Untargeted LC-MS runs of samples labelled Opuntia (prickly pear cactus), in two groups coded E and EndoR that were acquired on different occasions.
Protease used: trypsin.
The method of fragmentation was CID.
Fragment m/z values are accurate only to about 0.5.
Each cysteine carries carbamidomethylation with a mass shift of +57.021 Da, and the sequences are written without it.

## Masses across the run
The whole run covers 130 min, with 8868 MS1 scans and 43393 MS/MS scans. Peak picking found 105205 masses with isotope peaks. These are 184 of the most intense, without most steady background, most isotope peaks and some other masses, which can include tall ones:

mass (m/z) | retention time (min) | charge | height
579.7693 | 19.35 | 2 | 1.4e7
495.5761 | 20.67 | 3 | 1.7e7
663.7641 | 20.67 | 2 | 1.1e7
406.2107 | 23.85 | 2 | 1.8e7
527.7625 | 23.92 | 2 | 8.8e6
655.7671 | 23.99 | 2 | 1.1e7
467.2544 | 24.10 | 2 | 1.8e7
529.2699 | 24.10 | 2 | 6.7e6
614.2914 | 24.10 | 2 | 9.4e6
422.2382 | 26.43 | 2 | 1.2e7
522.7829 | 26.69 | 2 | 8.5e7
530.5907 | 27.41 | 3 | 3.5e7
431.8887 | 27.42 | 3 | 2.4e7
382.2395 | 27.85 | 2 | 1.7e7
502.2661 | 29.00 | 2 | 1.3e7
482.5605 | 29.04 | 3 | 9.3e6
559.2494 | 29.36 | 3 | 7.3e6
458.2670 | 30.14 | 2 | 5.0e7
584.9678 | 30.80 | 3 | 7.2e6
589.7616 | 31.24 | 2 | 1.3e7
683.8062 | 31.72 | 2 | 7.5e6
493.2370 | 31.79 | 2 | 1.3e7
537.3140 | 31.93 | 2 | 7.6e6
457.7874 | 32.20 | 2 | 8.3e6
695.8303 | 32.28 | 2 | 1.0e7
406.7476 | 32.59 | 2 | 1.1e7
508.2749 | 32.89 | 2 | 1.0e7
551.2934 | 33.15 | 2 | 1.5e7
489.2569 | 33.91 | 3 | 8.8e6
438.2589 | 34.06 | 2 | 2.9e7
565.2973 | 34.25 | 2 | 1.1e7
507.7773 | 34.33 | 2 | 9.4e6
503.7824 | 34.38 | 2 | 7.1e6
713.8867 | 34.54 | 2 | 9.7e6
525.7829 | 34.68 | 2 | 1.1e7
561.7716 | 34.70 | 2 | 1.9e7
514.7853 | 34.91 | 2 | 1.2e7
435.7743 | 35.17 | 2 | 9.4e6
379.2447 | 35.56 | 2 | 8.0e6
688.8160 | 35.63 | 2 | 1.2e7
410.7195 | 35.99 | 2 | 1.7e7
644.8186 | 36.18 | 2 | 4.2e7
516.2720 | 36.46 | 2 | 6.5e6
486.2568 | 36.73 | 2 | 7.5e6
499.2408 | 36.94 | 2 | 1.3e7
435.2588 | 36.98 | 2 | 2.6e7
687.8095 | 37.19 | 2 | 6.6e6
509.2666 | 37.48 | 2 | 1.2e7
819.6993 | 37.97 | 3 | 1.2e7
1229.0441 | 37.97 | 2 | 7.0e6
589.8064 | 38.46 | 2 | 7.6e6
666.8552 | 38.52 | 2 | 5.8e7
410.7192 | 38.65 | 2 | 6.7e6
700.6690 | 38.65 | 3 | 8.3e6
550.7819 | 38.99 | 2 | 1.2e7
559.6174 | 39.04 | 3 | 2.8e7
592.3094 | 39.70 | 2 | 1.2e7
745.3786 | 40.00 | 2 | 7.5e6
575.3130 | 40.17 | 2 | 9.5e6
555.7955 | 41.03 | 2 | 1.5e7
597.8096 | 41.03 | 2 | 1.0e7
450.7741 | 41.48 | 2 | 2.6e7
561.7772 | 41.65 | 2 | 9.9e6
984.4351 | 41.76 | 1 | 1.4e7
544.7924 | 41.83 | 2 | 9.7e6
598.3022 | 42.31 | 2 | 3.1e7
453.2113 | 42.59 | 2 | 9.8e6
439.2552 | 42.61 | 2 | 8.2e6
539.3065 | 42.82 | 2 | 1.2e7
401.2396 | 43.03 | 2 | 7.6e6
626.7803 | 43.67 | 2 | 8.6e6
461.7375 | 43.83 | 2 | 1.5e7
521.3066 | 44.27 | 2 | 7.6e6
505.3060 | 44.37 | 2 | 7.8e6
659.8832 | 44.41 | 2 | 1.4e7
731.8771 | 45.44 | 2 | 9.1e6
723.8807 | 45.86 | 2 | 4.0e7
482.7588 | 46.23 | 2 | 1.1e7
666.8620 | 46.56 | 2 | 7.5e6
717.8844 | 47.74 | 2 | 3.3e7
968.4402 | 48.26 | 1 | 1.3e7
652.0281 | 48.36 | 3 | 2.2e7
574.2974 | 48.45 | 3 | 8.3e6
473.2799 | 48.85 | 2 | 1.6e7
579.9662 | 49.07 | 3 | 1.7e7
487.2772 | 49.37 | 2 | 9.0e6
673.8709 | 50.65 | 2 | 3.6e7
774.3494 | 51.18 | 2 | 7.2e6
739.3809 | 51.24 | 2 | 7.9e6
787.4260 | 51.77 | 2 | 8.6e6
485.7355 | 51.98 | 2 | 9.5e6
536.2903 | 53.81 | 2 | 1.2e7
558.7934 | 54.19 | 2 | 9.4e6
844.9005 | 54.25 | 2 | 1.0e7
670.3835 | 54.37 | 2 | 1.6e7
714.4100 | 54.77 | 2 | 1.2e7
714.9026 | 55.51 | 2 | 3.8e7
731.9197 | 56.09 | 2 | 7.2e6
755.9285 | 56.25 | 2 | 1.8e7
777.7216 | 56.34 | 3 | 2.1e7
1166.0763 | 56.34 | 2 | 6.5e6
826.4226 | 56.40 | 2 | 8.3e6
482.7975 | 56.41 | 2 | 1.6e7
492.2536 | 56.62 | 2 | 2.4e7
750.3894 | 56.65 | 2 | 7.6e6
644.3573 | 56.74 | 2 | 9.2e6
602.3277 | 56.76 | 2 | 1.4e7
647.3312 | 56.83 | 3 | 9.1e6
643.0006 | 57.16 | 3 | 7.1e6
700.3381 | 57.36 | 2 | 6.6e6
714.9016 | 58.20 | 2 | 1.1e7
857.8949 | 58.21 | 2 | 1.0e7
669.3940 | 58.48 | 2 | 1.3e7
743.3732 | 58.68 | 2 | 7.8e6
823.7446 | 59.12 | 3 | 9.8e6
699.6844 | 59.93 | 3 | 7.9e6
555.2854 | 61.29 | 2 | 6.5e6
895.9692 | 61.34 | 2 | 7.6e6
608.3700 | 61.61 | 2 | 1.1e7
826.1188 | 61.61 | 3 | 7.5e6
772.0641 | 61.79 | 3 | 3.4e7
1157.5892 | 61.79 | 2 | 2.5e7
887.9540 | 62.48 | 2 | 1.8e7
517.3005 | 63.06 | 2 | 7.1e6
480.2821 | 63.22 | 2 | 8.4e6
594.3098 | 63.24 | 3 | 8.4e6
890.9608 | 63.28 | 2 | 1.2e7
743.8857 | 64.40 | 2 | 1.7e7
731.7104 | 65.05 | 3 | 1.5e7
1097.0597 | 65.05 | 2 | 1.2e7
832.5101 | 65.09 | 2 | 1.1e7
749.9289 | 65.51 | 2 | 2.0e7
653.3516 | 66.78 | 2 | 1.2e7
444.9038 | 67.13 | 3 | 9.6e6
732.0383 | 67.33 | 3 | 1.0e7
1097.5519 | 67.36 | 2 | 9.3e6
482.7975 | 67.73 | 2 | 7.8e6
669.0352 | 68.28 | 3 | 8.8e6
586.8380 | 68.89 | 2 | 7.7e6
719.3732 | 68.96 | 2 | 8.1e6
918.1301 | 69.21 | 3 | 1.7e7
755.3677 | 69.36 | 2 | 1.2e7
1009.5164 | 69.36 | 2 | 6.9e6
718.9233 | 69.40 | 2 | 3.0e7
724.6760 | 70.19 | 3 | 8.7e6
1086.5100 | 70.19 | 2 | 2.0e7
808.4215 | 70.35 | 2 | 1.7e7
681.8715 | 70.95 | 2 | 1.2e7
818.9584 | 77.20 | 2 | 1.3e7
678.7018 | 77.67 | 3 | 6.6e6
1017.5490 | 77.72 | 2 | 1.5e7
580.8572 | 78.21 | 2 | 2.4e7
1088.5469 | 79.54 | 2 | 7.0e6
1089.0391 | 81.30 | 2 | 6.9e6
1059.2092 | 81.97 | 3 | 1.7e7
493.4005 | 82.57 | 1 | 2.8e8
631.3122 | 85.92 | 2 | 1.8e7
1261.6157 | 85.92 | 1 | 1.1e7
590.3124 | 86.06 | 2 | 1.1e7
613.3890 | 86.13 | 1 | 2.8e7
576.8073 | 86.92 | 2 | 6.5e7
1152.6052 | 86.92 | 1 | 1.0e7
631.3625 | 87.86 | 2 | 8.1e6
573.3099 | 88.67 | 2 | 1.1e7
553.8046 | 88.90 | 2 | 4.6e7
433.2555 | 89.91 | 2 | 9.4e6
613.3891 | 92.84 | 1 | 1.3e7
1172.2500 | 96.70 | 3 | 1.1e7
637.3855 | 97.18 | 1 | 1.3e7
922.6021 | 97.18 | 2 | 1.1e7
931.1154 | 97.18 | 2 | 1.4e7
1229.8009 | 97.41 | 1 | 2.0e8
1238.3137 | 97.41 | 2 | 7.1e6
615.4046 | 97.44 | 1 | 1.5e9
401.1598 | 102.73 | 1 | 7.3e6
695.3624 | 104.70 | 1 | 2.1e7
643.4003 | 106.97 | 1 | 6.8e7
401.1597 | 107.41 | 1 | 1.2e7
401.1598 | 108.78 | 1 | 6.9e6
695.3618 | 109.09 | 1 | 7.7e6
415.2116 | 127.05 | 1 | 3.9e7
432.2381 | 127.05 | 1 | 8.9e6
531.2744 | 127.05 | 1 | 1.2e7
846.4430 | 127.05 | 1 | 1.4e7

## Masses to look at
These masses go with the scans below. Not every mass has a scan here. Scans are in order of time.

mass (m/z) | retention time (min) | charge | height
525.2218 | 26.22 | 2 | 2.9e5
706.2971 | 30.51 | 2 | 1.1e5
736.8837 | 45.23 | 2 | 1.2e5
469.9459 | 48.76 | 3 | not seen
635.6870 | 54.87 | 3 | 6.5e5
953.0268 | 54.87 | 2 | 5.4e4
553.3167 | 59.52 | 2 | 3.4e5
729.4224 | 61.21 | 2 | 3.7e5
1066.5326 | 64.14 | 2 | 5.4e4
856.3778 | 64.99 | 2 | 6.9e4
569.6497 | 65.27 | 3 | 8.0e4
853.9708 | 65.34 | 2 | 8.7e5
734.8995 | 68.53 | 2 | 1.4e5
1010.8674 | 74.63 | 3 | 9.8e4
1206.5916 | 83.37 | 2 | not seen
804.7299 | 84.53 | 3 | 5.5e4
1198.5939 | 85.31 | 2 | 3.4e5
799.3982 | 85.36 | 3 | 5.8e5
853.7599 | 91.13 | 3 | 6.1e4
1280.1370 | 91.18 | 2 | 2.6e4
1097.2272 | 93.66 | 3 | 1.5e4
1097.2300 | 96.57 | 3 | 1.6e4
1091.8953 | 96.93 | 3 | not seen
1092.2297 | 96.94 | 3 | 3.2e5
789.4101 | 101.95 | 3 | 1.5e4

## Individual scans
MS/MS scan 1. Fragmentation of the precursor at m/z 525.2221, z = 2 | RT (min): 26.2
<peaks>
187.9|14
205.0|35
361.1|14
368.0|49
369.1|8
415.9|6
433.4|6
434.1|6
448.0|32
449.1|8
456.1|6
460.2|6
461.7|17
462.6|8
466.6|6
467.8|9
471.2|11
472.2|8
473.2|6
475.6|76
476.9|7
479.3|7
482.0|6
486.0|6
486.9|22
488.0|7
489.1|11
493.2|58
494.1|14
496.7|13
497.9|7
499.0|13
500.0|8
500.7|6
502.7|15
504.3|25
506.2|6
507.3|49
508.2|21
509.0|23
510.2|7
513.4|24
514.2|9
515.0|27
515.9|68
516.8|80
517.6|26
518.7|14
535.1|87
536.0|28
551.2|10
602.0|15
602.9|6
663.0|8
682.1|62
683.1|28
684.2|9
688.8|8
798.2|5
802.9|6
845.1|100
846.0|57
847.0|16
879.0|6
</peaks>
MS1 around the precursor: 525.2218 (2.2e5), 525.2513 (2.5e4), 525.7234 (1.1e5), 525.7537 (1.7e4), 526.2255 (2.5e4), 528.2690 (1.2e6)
Peak identities: 361.1 = y3, 448.0 = y4, 535.1 = y5, 682.1 = y6, 845.1 = y7, 496.7 = y8^2, 205.0 = b2, 368.0 = b3, 515.0 = b4, 602.0 = b5, 515.9 = prec-H2O^2, 369.1 = b3 13C, 449.1 = y4 13C, 536.0 = y5 13C, 602.9 = b5 13C, 683.1 = y6 13C, 846.0 = y7 13C
Top candidate: GM(+15.99)YFSSADR
Conf.: 99%

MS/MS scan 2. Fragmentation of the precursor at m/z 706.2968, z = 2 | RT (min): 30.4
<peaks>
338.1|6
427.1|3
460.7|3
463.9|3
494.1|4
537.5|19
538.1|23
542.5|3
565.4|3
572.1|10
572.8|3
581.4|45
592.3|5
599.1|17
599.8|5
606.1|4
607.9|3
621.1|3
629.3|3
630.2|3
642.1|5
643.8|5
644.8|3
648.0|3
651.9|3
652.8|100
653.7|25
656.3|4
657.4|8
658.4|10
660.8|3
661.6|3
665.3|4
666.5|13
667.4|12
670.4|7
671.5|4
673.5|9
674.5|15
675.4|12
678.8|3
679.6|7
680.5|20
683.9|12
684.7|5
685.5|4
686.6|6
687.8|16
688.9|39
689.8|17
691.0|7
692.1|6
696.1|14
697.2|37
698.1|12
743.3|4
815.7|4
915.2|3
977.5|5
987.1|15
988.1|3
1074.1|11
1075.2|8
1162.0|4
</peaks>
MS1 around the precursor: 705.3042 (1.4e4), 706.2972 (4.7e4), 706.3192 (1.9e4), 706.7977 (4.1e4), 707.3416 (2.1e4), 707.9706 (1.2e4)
Peak identities: 460.7 = y8^2, 977.5 = y9, 538.1 = y10^2, 581.4 = y11^2, 338.1 = b3, 697.2 = prec-H2O^2
Top candidate: SYSPGDADEDDLK
Conf.: 90%

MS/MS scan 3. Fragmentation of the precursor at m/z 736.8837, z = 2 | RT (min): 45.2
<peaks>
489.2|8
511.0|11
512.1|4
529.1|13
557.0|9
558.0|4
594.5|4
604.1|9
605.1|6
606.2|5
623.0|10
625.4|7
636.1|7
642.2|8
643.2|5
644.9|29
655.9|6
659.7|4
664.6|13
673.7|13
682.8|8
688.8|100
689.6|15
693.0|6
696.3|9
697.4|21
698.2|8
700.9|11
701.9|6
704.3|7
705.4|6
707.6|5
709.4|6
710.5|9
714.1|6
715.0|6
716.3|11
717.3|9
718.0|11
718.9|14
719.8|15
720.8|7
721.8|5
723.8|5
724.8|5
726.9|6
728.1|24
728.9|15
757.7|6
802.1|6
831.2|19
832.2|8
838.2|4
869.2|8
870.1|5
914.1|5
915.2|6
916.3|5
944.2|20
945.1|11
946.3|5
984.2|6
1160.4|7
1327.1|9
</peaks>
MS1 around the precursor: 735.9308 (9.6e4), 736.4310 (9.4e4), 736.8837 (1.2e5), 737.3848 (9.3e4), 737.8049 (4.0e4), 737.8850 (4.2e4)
Peak identities: 489.2 = y4, 604.1 = y5, 831.2 = y7, 944.2 = y8, 1160.4 = y10, 644.9 = y11^2, 529.1 = b5, 642.2 = b6, 869.2 = b8, 984.2 = b9, 511.0 = b5-H2O, 832.2 = y7 13C, 870.1 = b8 13C, 945.1 = y8 13C
Top candidate: AIQSELNLDDVQK
Conf.: 50%
Other possibilities: AIQSEINLDDVQK (50%)
The I/L forms fit the peaks equally well.

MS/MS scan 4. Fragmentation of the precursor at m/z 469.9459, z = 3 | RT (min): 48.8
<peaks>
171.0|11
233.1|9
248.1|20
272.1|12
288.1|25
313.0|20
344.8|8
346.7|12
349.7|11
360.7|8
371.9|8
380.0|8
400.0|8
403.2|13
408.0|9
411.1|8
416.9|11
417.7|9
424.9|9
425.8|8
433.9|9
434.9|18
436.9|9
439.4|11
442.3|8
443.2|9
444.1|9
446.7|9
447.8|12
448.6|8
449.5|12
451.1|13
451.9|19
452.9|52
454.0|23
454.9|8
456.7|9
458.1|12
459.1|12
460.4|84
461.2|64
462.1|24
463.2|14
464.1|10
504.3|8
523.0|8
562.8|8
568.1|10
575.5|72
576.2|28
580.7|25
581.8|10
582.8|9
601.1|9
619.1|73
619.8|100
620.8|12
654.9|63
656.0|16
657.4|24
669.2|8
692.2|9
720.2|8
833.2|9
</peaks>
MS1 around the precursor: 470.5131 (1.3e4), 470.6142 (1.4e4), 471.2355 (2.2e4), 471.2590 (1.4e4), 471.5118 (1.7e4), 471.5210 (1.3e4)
Peak identities: 248.1 = y2, 575.5 = y5, 344.8 = y6^2, 562.8 = y10^2, 619.8 = y11^2, 654.9 = y12^2, 171.0 = b2, 360.7 = b7^2, 580.7 = b11^2
Top candidate: VALEHGLILVDTK
Conf.: 99%

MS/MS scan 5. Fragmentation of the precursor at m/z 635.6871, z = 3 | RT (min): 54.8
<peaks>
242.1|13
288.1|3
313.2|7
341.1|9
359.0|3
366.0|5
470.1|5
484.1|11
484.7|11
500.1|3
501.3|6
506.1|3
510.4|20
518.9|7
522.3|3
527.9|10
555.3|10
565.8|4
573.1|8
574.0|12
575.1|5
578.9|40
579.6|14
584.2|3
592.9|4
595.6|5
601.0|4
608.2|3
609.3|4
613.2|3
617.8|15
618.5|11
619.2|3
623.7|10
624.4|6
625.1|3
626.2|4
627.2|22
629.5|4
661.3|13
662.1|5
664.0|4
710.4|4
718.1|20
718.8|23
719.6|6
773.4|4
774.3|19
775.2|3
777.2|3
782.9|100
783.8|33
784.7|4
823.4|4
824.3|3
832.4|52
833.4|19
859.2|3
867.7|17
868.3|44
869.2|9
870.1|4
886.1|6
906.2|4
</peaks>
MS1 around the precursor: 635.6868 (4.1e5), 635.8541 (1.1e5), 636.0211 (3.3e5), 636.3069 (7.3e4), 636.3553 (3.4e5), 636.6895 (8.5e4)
Peak identities: 510.4 = y9^2, 617.8 = y11^2, 661.3 = y12^2, 718.8 = y13^2, 782.9 = y14^2, 832.4 = y15^2, 555.3 = y15^3, 868.3 = y16^2, 242.1 = b3, 341.1 = b4, 584.2 = b6
Top candidate: GLAVENSSQPHGLELIIK
Conf.: 99%

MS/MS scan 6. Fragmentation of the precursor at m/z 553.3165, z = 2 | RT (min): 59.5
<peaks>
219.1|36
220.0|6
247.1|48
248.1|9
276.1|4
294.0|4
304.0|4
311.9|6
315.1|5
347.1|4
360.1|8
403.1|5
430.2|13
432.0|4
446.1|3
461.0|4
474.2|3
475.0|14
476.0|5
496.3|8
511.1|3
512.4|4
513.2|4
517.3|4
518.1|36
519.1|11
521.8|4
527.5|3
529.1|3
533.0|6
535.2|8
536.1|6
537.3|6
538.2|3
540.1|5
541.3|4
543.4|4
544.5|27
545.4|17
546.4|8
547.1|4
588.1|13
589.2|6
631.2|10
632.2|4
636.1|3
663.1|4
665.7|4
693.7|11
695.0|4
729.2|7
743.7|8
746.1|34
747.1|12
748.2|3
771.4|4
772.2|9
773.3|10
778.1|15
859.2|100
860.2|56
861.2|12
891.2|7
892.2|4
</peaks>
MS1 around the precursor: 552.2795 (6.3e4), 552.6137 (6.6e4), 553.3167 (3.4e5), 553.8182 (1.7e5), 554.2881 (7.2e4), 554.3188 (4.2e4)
Peak identities: 347.1 = y3, 461.0 = y4, 631.2 = y6, 746.1 = y7, 859.2 = y8, 430.2 = y8^2, 247.1 = b2, 360.1 = b3, 475.0 = b4, 219.1 = a2, 476.0 = b4 13C, 632.2 = y6 13C, 747.1 = y7 13C, 860.2 = y8 13C
Top candidate: FVIDVANSIK
Conf.: 85%
Other possibilities: other (15%)

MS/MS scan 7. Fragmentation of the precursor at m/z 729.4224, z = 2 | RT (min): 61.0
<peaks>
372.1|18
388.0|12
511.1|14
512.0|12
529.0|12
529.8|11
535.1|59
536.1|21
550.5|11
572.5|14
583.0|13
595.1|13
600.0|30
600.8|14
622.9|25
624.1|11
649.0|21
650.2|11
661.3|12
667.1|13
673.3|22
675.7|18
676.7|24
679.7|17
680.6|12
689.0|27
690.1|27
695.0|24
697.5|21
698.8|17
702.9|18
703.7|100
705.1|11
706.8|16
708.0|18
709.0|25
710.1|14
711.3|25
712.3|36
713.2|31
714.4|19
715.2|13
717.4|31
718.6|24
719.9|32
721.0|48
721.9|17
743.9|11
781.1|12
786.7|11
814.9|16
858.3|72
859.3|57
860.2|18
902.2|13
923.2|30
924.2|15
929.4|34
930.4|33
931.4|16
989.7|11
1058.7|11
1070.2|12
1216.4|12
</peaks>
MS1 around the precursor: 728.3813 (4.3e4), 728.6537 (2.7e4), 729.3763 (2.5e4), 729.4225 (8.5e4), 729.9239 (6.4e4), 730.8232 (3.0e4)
Peak identities: no ion series assigned
Top candidate: no peptide assigned

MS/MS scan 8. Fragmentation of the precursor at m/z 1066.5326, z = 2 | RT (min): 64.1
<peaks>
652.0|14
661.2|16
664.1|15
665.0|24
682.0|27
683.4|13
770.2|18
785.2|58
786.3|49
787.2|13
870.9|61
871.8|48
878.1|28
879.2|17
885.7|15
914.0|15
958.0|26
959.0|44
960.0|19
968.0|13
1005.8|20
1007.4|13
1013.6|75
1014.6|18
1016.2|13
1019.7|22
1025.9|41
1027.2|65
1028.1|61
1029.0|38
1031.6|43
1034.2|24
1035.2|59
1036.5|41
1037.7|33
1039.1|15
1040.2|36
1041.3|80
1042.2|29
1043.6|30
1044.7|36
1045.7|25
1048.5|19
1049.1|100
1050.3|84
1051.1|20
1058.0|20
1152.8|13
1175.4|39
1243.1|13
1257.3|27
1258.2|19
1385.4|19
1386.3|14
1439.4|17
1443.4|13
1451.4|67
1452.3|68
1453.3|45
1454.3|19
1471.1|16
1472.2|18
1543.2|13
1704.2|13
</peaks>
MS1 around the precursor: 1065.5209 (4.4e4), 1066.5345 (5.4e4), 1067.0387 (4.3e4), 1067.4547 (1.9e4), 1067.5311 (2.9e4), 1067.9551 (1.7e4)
Peak identities: 770.2 = y6, 661.2 = b6, 1043.6 = b10-H2O
Top candidate: YAEILASQGQLSTAM(+15.99)EYLK
Conf.: 90%

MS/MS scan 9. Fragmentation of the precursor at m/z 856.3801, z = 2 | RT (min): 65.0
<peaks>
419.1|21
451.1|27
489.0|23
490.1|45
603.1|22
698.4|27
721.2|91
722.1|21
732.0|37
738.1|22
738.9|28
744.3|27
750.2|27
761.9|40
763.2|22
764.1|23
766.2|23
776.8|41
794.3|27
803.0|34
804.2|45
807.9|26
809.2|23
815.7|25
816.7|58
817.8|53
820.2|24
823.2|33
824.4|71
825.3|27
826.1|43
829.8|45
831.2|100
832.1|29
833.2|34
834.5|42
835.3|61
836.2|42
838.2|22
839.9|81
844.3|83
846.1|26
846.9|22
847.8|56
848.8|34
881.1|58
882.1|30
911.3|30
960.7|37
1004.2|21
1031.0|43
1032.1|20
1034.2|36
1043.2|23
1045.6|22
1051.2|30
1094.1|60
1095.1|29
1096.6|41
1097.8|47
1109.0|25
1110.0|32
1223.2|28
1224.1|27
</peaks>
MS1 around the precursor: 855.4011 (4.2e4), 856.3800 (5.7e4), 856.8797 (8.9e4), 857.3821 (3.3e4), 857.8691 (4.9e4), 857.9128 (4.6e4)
Peak identities: 419.1 = y3, 490.1 = y4, 603.1 = y5, 766.2 = y6, 881.1 = y7, 1094.1 = y10, 1223.2 = y11, 489.0 = b4, 732.0 = b7, 831.2 = b8, 1109.0 = b10, 832.1 = b8 13C, 882.1 = y7 13C, 1095.1 = y10 13C, 1224.1 = y11 13C
Top candidate: MEDLEGGVDYLADER
Conf.: 99%

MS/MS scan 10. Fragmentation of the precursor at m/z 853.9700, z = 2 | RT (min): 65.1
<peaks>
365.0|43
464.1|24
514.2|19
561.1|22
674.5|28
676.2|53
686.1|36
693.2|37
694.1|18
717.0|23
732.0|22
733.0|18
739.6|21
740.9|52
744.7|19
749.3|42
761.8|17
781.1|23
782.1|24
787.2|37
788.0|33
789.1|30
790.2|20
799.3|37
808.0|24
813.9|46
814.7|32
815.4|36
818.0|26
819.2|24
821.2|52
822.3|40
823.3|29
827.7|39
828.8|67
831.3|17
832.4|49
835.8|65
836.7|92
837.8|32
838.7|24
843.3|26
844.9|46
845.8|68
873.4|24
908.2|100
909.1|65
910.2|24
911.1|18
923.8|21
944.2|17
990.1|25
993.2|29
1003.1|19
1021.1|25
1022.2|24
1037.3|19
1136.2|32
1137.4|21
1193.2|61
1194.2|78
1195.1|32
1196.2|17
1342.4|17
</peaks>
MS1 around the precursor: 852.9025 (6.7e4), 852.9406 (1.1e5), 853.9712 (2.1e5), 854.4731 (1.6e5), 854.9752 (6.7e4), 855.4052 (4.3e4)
Peak identities: 365.0 = y3, 464.1 = y4, 693.2 = y6, 821.2 = y7, 908.2 = y8, 1136.2 = y10, 740.9 = y14^2, 514.2 = b5, 686.1 = b7, 799.3 = b8, 844.9 = prec-H2O^2, 694.1 = y6 13C, 909.1 = y8 13C, 1137.4 = y10 13C
Top candidate: LLSSLGDLSQTQVFAK
Conf.: 99%

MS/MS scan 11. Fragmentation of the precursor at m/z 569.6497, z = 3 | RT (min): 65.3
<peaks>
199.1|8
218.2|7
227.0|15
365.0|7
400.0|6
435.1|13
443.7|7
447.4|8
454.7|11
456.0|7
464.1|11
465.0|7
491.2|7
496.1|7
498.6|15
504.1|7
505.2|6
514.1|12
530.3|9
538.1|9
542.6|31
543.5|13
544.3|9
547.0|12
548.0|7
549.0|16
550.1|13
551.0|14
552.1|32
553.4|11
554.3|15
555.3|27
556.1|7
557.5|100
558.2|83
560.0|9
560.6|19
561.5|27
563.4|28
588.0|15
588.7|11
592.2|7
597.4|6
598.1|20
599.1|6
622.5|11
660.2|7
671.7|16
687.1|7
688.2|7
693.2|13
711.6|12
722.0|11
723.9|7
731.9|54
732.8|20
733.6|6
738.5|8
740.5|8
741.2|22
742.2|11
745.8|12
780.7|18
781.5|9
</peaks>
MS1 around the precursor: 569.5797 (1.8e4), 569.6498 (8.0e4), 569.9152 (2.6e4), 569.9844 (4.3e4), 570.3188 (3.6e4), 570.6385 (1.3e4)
The same neutral mass as scan 10, at another charge and at about the same time. Shared peaks include scan 10's y4, y6 and y14^2.
Peak identities: 218.2 = y2, 464.1 = y4, 693.2 = y6, 454.7 = y8^2, 597.4 = y11^2, 741.2 = y14^2, 227.0 = b2, 443.7 = b9^2, 558.2 = b11^2, 622.5 = b12^2, 731.9 = y14-H2O^2, 553.4 = b6-H2O, 199.1 = a2
Top candidate: LLSSLGDLSQTQVFAK
Conf.: 99%

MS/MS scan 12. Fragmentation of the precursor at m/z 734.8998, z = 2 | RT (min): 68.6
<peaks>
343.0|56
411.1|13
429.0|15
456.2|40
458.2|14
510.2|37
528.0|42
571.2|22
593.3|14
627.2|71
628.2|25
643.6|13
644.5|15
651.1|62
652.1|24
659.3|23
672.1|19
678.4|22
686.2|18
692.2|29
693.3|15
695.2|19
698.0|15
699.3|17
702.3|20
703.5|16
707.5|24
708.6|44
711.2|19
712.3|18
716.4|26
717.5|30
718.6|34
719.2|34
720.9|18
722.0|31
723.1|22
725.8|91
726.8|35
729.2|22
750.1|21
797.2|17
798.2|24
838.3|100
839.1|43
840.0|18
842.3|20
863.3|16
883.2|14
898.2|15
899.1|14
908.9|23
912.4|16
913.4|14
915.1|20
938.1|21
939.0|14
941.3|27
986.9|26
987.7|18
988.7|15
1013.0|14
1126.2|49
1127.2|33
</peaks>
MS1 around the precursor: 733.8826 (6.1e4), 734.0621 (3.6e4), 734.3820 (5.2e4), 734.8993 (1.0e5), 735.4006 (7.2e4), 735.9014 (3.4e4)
Peak identities: 343.0 = y3, 456.2 = y4, 571.2 = y5, 672.1 = y6, 729.2 = y7, 842.3 = y8, 941.3 = y9, 429.0 = b4, 528.0 = b5, 627.2 = b6, 797.2 = b8, 711.2 = y7-H2O, 725.8 = prec-H2O^2, 628.2 = b6 13C
Top candidate: (+42.01)-AEEGVVLGTDLPVK
Conf.: 99%

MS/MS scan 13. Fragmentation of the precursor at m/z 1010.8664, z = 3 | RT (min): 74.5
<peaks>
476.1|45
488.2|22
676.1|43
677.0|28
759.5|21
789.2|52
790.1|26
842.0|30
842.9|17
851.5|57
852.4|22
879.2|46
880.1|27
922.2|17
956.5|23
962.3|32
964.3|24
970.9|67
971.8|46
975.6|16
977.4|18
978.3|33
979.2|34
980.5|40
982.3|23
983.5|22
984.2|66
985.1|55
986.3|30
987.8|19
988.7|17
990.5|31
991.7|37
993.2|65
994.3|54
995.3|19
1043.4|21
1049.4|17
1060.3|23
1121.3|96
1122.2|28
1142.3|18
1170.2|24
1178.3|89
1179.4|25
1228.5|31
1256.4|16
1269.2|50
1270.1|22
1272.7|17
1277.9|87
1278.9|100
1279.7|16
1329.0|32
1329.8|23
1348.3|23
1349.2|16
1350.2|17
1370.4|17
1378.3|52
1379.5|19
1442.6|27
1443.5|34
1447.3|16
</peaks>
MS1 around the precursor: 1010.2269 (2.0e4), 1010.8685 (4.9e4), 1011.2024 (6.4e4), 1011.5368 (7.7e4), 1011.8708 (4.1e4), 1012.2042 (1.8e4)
Peak identities: 476.1 = y4, 676.1 = y6, 789.2 = y7, 1060.3 = y10, 1348.3 = y12, 1447.3 = y13, 759.5 = y14^2, 488.2 = b4, 842.0 = b16^2, 922.2 = b17^2, 1121.3 = b21^2, 1178.3 = b22^2, 1228.5 = b23^2, 1277.9 = b24^2, 1043.4 = b19^2 or y10-NH3, 1329.0 = y25^2 or b25^2, 1378.3 = y26^2 or b26^2, 1442.6 = b27^2 or y27-H2O^2, 790.1 = y7 13C, 1349.2 = y12 13C
Top candidate: KFVLPENANIDAISAVCQDGVLTVTVEK
Conf.: 99%

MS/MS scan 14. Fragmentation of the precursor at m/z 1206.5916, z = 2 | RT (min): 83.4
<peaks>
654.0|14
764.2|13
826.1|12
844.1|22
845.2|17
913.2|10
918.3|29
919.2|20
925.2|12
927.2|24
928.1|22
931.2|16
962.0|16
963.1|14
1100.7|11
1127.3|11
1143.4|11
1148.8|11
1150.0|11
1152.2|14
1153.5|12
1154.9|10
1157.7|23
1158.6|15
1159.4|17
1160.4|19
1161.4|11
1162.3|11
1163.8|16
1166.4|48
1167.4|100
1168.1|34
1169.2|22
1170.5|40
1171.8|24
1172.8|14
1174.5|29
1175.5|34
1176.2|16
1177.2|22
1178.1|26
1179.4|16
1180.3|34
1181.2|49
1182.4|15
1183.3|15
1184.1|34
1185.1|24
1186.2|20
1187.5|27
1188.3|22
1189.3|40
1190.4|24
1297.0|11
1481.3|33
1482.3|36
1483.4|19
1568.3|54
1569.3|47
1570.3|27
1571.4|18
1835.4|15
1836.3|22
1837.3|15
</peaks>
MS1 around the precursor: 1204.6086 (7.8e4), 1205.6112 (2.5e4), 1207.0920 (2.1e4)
Peak identities: 654.0 = y6, 925.2 = y9, 1127.3 = y10, 1481.3 = y14, 1568.3 = y15, 918.3 = y18^2, 962.0 = y19^2, 1178.1 = y23^2, 844.1 = b9, 931.2 = b10, 826.1 = b9-H2O, 913.2 = b10-H2O, 1482.3 = y14 13C, 1569.3 = y15 13C
Top candidate: GVADFSPAVSPSGIW(+15.99)TAVASYGEK
Conf.: 25%
Other possibilities: other (75%)

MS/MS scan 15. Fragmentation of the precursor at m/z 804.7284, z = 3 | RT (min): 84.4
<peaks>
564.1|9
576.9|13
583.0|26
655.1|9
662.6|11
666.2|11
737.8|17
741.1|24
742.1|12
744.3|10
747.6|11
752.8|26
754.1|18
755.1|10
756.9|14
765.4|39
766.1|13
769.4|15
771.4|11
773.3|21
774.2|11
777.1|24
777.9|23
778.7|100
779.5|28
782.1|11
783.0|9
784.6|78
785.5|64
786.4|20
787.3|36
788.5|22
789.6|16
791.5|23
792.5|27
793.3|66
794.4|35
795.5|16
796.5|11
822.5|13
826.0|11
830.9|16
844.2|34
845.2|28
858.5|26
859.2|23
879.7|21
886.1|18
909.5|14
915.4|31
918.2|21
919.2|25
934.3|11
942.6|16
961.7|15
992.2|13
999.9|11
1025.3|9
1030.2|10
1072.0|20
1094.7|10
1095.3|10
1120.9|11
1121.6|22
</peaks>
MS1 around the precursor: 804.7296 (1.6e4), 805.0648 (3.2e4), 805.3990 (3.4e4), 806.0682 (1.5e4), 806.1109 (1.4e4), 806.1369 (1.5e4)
Peak identities: no ion series assigned
Top candidate: unassigned

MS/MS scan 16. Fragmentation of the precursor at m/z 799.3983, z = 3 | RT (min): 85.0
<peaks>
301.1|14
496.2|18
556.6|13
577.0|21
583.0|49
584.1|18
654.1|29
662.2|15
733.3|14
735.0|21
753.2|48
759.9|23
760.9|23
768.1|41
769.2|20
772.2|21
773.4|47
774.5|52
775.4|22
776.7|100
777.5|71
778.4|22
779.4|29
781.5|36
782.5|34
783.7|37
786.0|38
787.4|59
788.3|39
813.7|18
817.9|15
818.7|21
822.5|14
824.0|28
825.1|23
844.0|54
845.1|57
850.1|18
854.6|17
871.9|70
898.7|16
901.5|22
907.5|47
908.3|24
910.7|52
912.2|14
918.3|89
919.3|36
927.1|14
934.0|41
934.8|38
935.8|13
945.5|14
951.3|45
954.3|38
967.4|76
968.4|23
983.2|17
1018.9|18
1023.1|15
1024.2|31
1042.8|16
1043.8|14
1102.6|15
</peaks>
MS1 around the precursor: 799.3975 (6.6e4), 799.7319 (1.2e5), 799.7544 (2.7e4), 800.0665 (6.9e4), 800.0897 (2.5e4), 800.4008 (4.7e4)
Peak identities: 496.2 = y4, 583.0 = y5, 654.1 = y6, 753.2 = y7, 733.3 = y14^2, 776.7 = y15^2, 910.7 = y18^2, 954.3 = y19^2, 577.0 = b6, 787.4 = b16^2, 822.5 = b17^2, 871.9 = b18^2, 907.5 = b19^2, 951.3 = b20^2, 908.3 = y9-NH3, 584.1 = y5 13C
Top candidate: GVADFSPAVSPSGIWTAVASYGEK
Conf.: 90%

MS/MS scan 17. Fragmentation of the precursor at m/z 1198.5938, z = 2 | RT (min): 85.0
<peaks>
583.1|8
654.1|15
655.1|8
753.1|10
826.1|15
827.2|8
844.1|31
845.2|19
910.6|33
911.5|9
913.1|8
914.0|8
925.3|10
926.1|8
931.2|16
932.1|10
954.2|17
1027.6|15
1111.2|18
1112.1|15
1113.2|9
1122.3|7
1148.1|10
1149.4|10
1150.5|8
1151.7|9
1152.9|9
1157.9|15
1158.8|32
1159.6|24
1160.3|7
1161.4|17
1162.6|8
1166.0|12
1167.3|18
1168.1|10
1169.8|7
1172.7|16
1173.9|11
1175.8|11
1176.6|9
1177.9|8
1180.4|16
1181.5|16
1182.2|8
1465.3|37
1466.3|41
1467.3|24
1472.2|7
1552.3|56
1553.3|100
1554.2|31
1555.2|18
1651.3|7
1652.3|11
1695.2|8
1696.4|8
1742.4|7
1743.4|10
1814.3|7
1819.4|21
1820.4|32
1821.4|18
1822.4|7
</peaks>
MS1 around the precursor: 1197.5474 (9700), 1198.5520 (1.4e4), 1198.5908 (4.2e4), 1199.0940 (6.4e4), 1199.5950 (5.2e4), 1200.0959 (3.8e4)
Same neutral mass as scan 16, at another charge and at about the same time. The peaks in common include that scan's y5, y6, y7 and y18^2.
Peak identities: 583.1 = y5, 654.1 = y6, 753.1 = y7, 925.3 = y9, 1111.2 = y10, 1465.3 = y14, 1552.3 = y15, 1651.3 = y16, 910.6 = y18^2, 1027.6 = y20^2, 1169.8 = y23^2, 844.1 = b9, 931.2 = b10, 913.1 = b10-H2O, 826.1 = b9-H2O or y16^2, 655.1 = y6 13C, 845.2 = b9 13C, 932.1 = b10 13C, 1112.1 = y10 13C, 1466.3 = y14 13C
Top candidate: GVADFSPAVSPSGIWTAVASYGEK
Conf.: 99%

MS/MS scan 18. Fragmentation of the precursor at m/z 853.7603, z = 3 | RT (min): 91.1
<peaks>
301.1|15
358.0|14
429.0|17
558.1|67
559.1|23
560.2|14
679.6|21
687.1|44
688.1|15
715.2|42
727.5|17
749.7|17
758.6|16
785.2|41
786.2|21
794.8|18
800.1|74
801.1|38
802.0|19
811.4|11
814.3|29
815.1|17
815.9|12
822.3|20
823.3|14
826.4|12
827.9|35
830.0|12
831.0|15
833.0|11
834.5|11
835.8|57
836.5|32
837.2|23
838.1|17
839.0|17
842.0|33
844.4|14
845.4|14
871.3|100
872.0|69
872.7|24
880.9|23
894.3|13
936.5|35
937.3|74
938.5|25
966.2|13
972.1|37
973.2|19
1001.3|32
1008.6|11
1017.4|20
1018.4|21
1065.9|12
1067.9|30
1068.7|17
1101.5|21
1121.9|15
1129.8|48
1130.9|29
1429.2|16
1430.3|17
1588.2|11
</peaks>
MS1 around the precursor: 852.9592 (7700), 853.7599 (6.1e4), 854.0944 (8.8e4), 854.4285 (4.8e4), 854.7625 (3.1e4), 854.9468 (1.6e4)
Peak identities: 301.1 = y3, 358.0 = y4, 429.0 = y5, 558.1 = y6, 687.1 = y7, 800.1 = y8, 871.3 = y9, 972.1 = y10, 679.6 = b12^2, 715.2 = b13^2, 758.6 = b14^2, 937.3 = b18^2, 1001.3 = b19^2, 1065.9 = b20^2, 1101.5 = b21^2, 1129.8 = b22^2, 1017.4 = y20-H2O^2, 1067.9 = y21-H2O^2, 749.7 = b14-H2O^2, 785.2 = b15-H2O^2, 835.8 = b16-H2O^2, 559.1 = y6 13C, 688.1 = y7 13C, 801.1 = y8 13C, 973.2 = y10 13C
Top candidate: YSGVTYADLFQLASATAIEEAGGPK
Conf.: 90%

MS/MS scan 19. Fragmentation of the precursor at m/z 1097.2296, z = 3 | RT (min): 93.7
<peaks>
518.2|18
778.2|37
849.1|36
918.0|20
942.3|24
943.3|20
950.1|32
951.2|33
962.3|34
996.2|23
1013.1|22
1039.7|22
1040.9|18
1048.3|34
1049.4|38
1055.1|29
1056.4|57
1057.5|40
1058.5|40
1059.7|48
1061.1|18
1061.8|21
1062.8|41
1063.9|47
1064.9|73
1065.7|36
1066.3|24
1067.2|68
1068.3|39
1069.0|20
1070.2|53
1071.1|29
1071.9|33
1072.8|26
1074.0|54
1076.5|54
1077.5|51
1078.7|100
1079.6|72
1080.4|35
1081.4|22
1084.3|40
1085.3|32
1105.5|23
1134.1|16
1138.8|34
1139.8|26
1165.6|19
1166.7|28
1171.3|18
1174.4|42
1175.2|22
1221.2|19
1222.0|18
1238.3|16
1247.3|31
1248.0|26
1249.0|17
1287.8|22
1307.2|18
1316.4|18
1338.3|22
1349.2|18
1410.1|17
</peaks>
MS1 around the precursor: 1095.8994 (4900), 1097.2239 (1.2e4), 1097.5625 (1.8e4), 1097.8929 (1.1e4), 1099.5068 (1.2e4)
Peak identities: 518.2 = y4, 778.2 = y6, 849.1 = y7, 950.1 = y8, 1349.2 = y13, 1055.1 = y19^2, 1138.8 = y21^2, 1174.4 = y22^2, 1287.8 = y24^2, 1316.4 = y25^2, 1410.1 = y27^2, 942.3 = b10, 1084.3 = b12, 1078.7 = b22^2, 1221.2 = b25^2, 1066.3 = b12-H2O, 1085.3 = b12 13C
Top candidate: TGLISSVGNLAAPVEEW(+15.99)TVGGTALTALM(+15.99)DVER
Conf.: 35%
Other possibilities: other (65%)

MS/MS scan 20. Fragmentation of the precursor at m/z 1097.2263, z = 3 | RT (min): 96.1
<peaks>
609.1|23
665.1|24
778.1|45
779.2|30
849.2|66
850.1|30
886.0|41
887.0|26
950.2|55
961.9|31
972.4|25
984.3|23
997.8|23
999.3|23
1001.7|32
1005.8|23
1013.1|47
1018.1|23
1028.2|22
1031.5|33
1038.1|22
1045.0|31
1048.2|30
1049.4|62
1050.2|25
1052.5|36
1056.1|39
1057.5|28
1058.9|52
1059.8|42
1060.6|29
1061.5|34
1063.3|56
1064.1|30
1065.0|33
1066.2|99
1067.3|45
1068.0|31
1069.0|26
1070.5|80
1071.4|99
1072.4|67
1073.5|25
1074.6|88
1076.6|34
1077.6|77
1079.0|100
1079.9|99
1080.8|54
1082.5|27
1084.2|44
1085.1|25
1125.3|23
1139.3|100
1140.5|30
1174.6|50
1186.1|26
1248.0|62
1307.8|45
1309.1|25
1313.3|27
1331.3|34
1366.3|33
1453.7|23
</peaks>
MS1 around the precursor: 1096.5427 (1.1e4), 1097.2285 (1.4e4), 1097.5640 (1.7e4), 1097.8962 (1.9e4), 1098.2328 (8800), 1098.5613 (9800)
Peak identities: 665.1 = y5, 778.1 = y6, 849.2 = y7, 950.2 = y8, 1063.3 = y9, 1005.8 = y18^2, 1139.3 = y21^2, 1174.6 = y22^2, 1366.3 = y26^2, 999.3 = b20^2, 1028.2 = b21^2, 1313.3 = b27^2, 961.9 = b19-H2O^2, 850.1 = y7 13C, 1064.1 = y9 13C
Top candidate: TGLISSVGNLAAPVEEW(+15.99)TVGGTALTALM(+15.99)DVER
Conf.: 35%
Other possibilities: other (65%)

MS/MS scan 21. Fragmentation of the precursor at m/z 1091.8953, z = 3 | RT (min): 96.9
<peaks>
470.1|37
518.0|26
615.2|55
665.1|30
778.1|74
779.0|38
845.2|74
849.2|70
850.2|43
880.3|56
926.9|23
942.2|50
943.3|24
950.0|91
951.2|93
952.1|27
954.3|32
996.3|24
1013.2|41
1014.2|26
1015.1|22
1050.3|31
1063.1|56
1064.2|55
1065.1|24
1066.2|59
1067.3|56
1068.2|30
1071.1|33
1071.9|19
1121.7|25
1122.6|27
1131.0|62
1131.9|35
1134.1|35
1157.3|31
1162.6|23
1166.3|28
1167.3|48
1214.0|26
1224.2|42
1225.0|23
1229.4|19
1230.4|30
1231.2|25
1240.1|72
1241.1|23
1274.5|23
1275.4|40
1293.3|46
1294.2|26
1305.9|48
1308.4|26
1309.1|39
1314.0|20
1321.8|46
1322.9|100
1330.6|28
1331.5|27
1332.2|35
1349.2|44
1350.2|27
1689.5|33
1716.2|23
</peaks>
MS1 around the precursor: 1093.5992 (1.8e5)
Peak identities: 518.0 = y4, 665.1 = y5, 778.1 = y6, 849.2 = y7, 950.0 = y8, 1063.1 = y9, 1134.1 = y10, 1349.2 = y13, 1131.0 = y21^2, 1166.3 = y22^2, 1308.4 = y25^2, 942.2 = b10, 1013.2 = b11, 1162.6 = b24^2, 1121.7 = y21-H2O^2, 1214.0 = y23-H2O^2, 996.3 = b11-NH3, 779.0 = y6 13C, 850.2 = y7 13C, 943.3 = b10 13C, 1014.2 = b11 13C, 1350.2 = y13 13C
Top candidate: TGLISSVGNLAAPVEEWTVGGTALTALM(+15.99)DVER
Conf.: 65%
Other possibilities: TGLISSVGNLAAPVEEWTVGGTALTSLMDVER (25%)
Another sequence also explains some of the peaks.

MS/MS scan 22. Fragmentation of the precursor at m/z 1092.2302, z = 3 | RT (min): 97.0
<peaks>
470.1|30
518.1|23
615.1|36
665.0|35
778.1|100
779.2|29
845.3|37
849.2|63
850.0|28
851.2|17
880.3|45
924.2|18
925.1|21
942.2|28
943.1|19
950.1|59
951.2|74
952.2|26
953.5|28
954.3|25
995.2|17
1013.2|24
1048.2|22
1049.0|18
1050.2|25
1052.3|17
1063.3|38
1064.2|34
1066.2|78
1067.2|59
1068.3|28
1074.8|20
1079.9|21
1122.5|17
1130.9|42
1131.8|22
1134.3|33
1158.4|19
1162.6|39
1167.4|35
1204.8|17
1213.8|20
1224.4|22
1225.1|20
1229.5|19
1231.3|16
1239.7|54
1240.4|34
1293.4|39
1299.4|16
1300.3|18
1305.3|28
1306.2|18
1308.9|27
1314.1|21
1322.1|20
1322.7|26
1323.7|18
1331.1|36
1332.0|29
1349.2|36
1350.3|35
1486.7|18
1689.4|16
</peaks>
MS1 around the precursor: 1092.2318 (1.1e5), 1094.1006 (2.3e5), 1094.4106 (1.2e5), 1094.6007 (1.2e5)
Peak identities: 518.1 = y4, 665.0 = y5, 778.1 = y6, 849.2 = y7, 950.1 = y8, 1063.3 = y9, 1134.3 = y10, 1130.9 = y21^2, 1308.9 = y25^2, 942.2 = b10, 1013.2 = b11, 1162.6 = b24^2, 1305.3 = b27^2, 1299.4 = y25-H2O^2, 1239.7 = b26-H2O^2, 779.2 = y6 13C, 850.0 = y7 13C, 943.1 = b10 13C
Top candidate: TGLISSVGNLAAPVEEWTVGGTALTALM(+15.99)DVER via the M+1 peak
Conf.: 90%

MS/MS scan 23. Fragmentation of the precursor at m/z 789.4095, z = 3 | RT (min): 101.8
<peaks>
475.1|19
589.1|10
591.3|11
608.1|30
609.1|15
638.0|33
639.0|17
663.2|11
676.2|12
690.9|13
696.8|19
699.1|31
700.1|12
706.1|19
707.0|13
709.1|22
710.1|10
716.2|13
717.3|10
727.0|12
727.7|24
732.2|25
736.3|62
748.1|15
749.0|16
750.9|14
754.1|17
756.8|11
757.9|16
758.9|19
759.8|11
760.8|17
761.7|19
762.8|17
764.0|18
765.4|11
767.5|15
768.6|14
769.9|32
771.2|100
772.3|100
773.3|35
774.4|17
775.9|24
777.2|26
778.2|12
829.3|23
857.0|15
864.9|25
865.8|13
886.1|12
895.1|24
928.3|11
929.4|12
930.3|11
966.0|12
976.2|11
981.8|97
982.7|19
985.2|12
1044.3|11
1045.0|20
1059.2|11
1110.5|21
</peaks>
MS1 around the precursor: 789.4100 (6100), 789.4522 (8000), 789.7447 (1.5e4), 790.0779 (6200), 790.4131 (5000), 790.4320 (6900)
Peak identities: 638.0 = y5, 709.1 = y6, 591.3 = y10^2, 716.2 = b6, 829.3 = b15^2, 864.9 = b16^2, 1110.5 = b20^2, 475.1 = y4 or b4, 699.1 = b6-NH3 or b13-H2O^2, 639.0 = y5 13C, 710.1 = y6 13C
Top candidate: YDPVLQAVVTVTEELAYEQAK
Conf.: 90%

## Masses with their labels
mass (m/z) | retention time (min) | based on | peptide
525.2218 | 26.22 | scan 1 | GM(+15.99)YFSSADR
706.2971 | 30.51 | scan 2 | SYSPGDADEDDLK
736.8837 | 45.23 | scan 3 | AIQSELNLDDVQK (I or L uncertain)
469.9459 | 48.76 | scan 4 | VALEHGLILVDTK
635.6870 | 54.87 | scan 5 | GLAVENSSQPHGLELIIK
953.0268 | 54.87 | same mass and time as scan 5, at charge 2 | GLAVENSSQPHGLELIIK
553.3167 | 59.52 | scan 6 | FVIDVANSIK
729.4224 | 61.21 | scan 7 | unknown
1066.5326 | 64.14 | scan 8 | YAEILASQGQLSTAM(+15.99)EYLK
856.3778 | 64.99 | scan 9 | MEDLEGGVDYLADER
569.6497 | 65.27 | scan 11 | LLSSLGDLSQTQVFAK
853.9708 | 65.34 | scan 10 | LLSSLGDLSQTQVFAK
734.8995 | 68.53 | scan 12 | (+42.01)-AEEGVVLGTDLPVK
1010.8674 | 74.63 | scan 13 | KFVLPENANIDAISAVCQDGVLTVTVEK
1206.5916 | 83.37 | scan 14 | GVADFSPAVSPSGIW(+15.99)TAVASYGEK (only a guess)
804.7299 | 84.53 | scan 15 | unknown
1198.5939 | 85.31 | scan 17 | GVADFSPAVSPSGIWTAVASYGEK
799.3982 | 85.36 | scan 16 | GVADFSPAVSPSGIWTAVASYGEK
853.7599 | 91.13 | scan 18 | YSGVTYADLFQLASATAIEEAGGPK
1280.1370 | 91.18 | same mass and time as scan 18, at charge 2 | YSGVTYADLFQLASATAIEEAGGPK
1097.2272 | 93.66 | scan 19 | TGLISSVGNLAAPVEEW(+15.99)TVGGTALTALM(+15.99)DVER (only a guess)
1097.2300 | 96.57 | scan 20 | TGLISSVGNLAAPVEEW(+15.99)TVGGTALTALM(+15.99)DVER (only a guess)
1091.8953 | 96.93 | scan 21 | TGLISSVGNLAAPVEEWTVGGTALTALM(+15.99)DVER (uncertain)
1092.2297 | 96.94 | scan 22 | TGLISSVGNLAAPVEEWTVGGTALTALM(+15.99)DVER via the M+1 peak
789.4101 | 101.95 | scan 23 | YDPVLQAVVTVTEELAYEQAK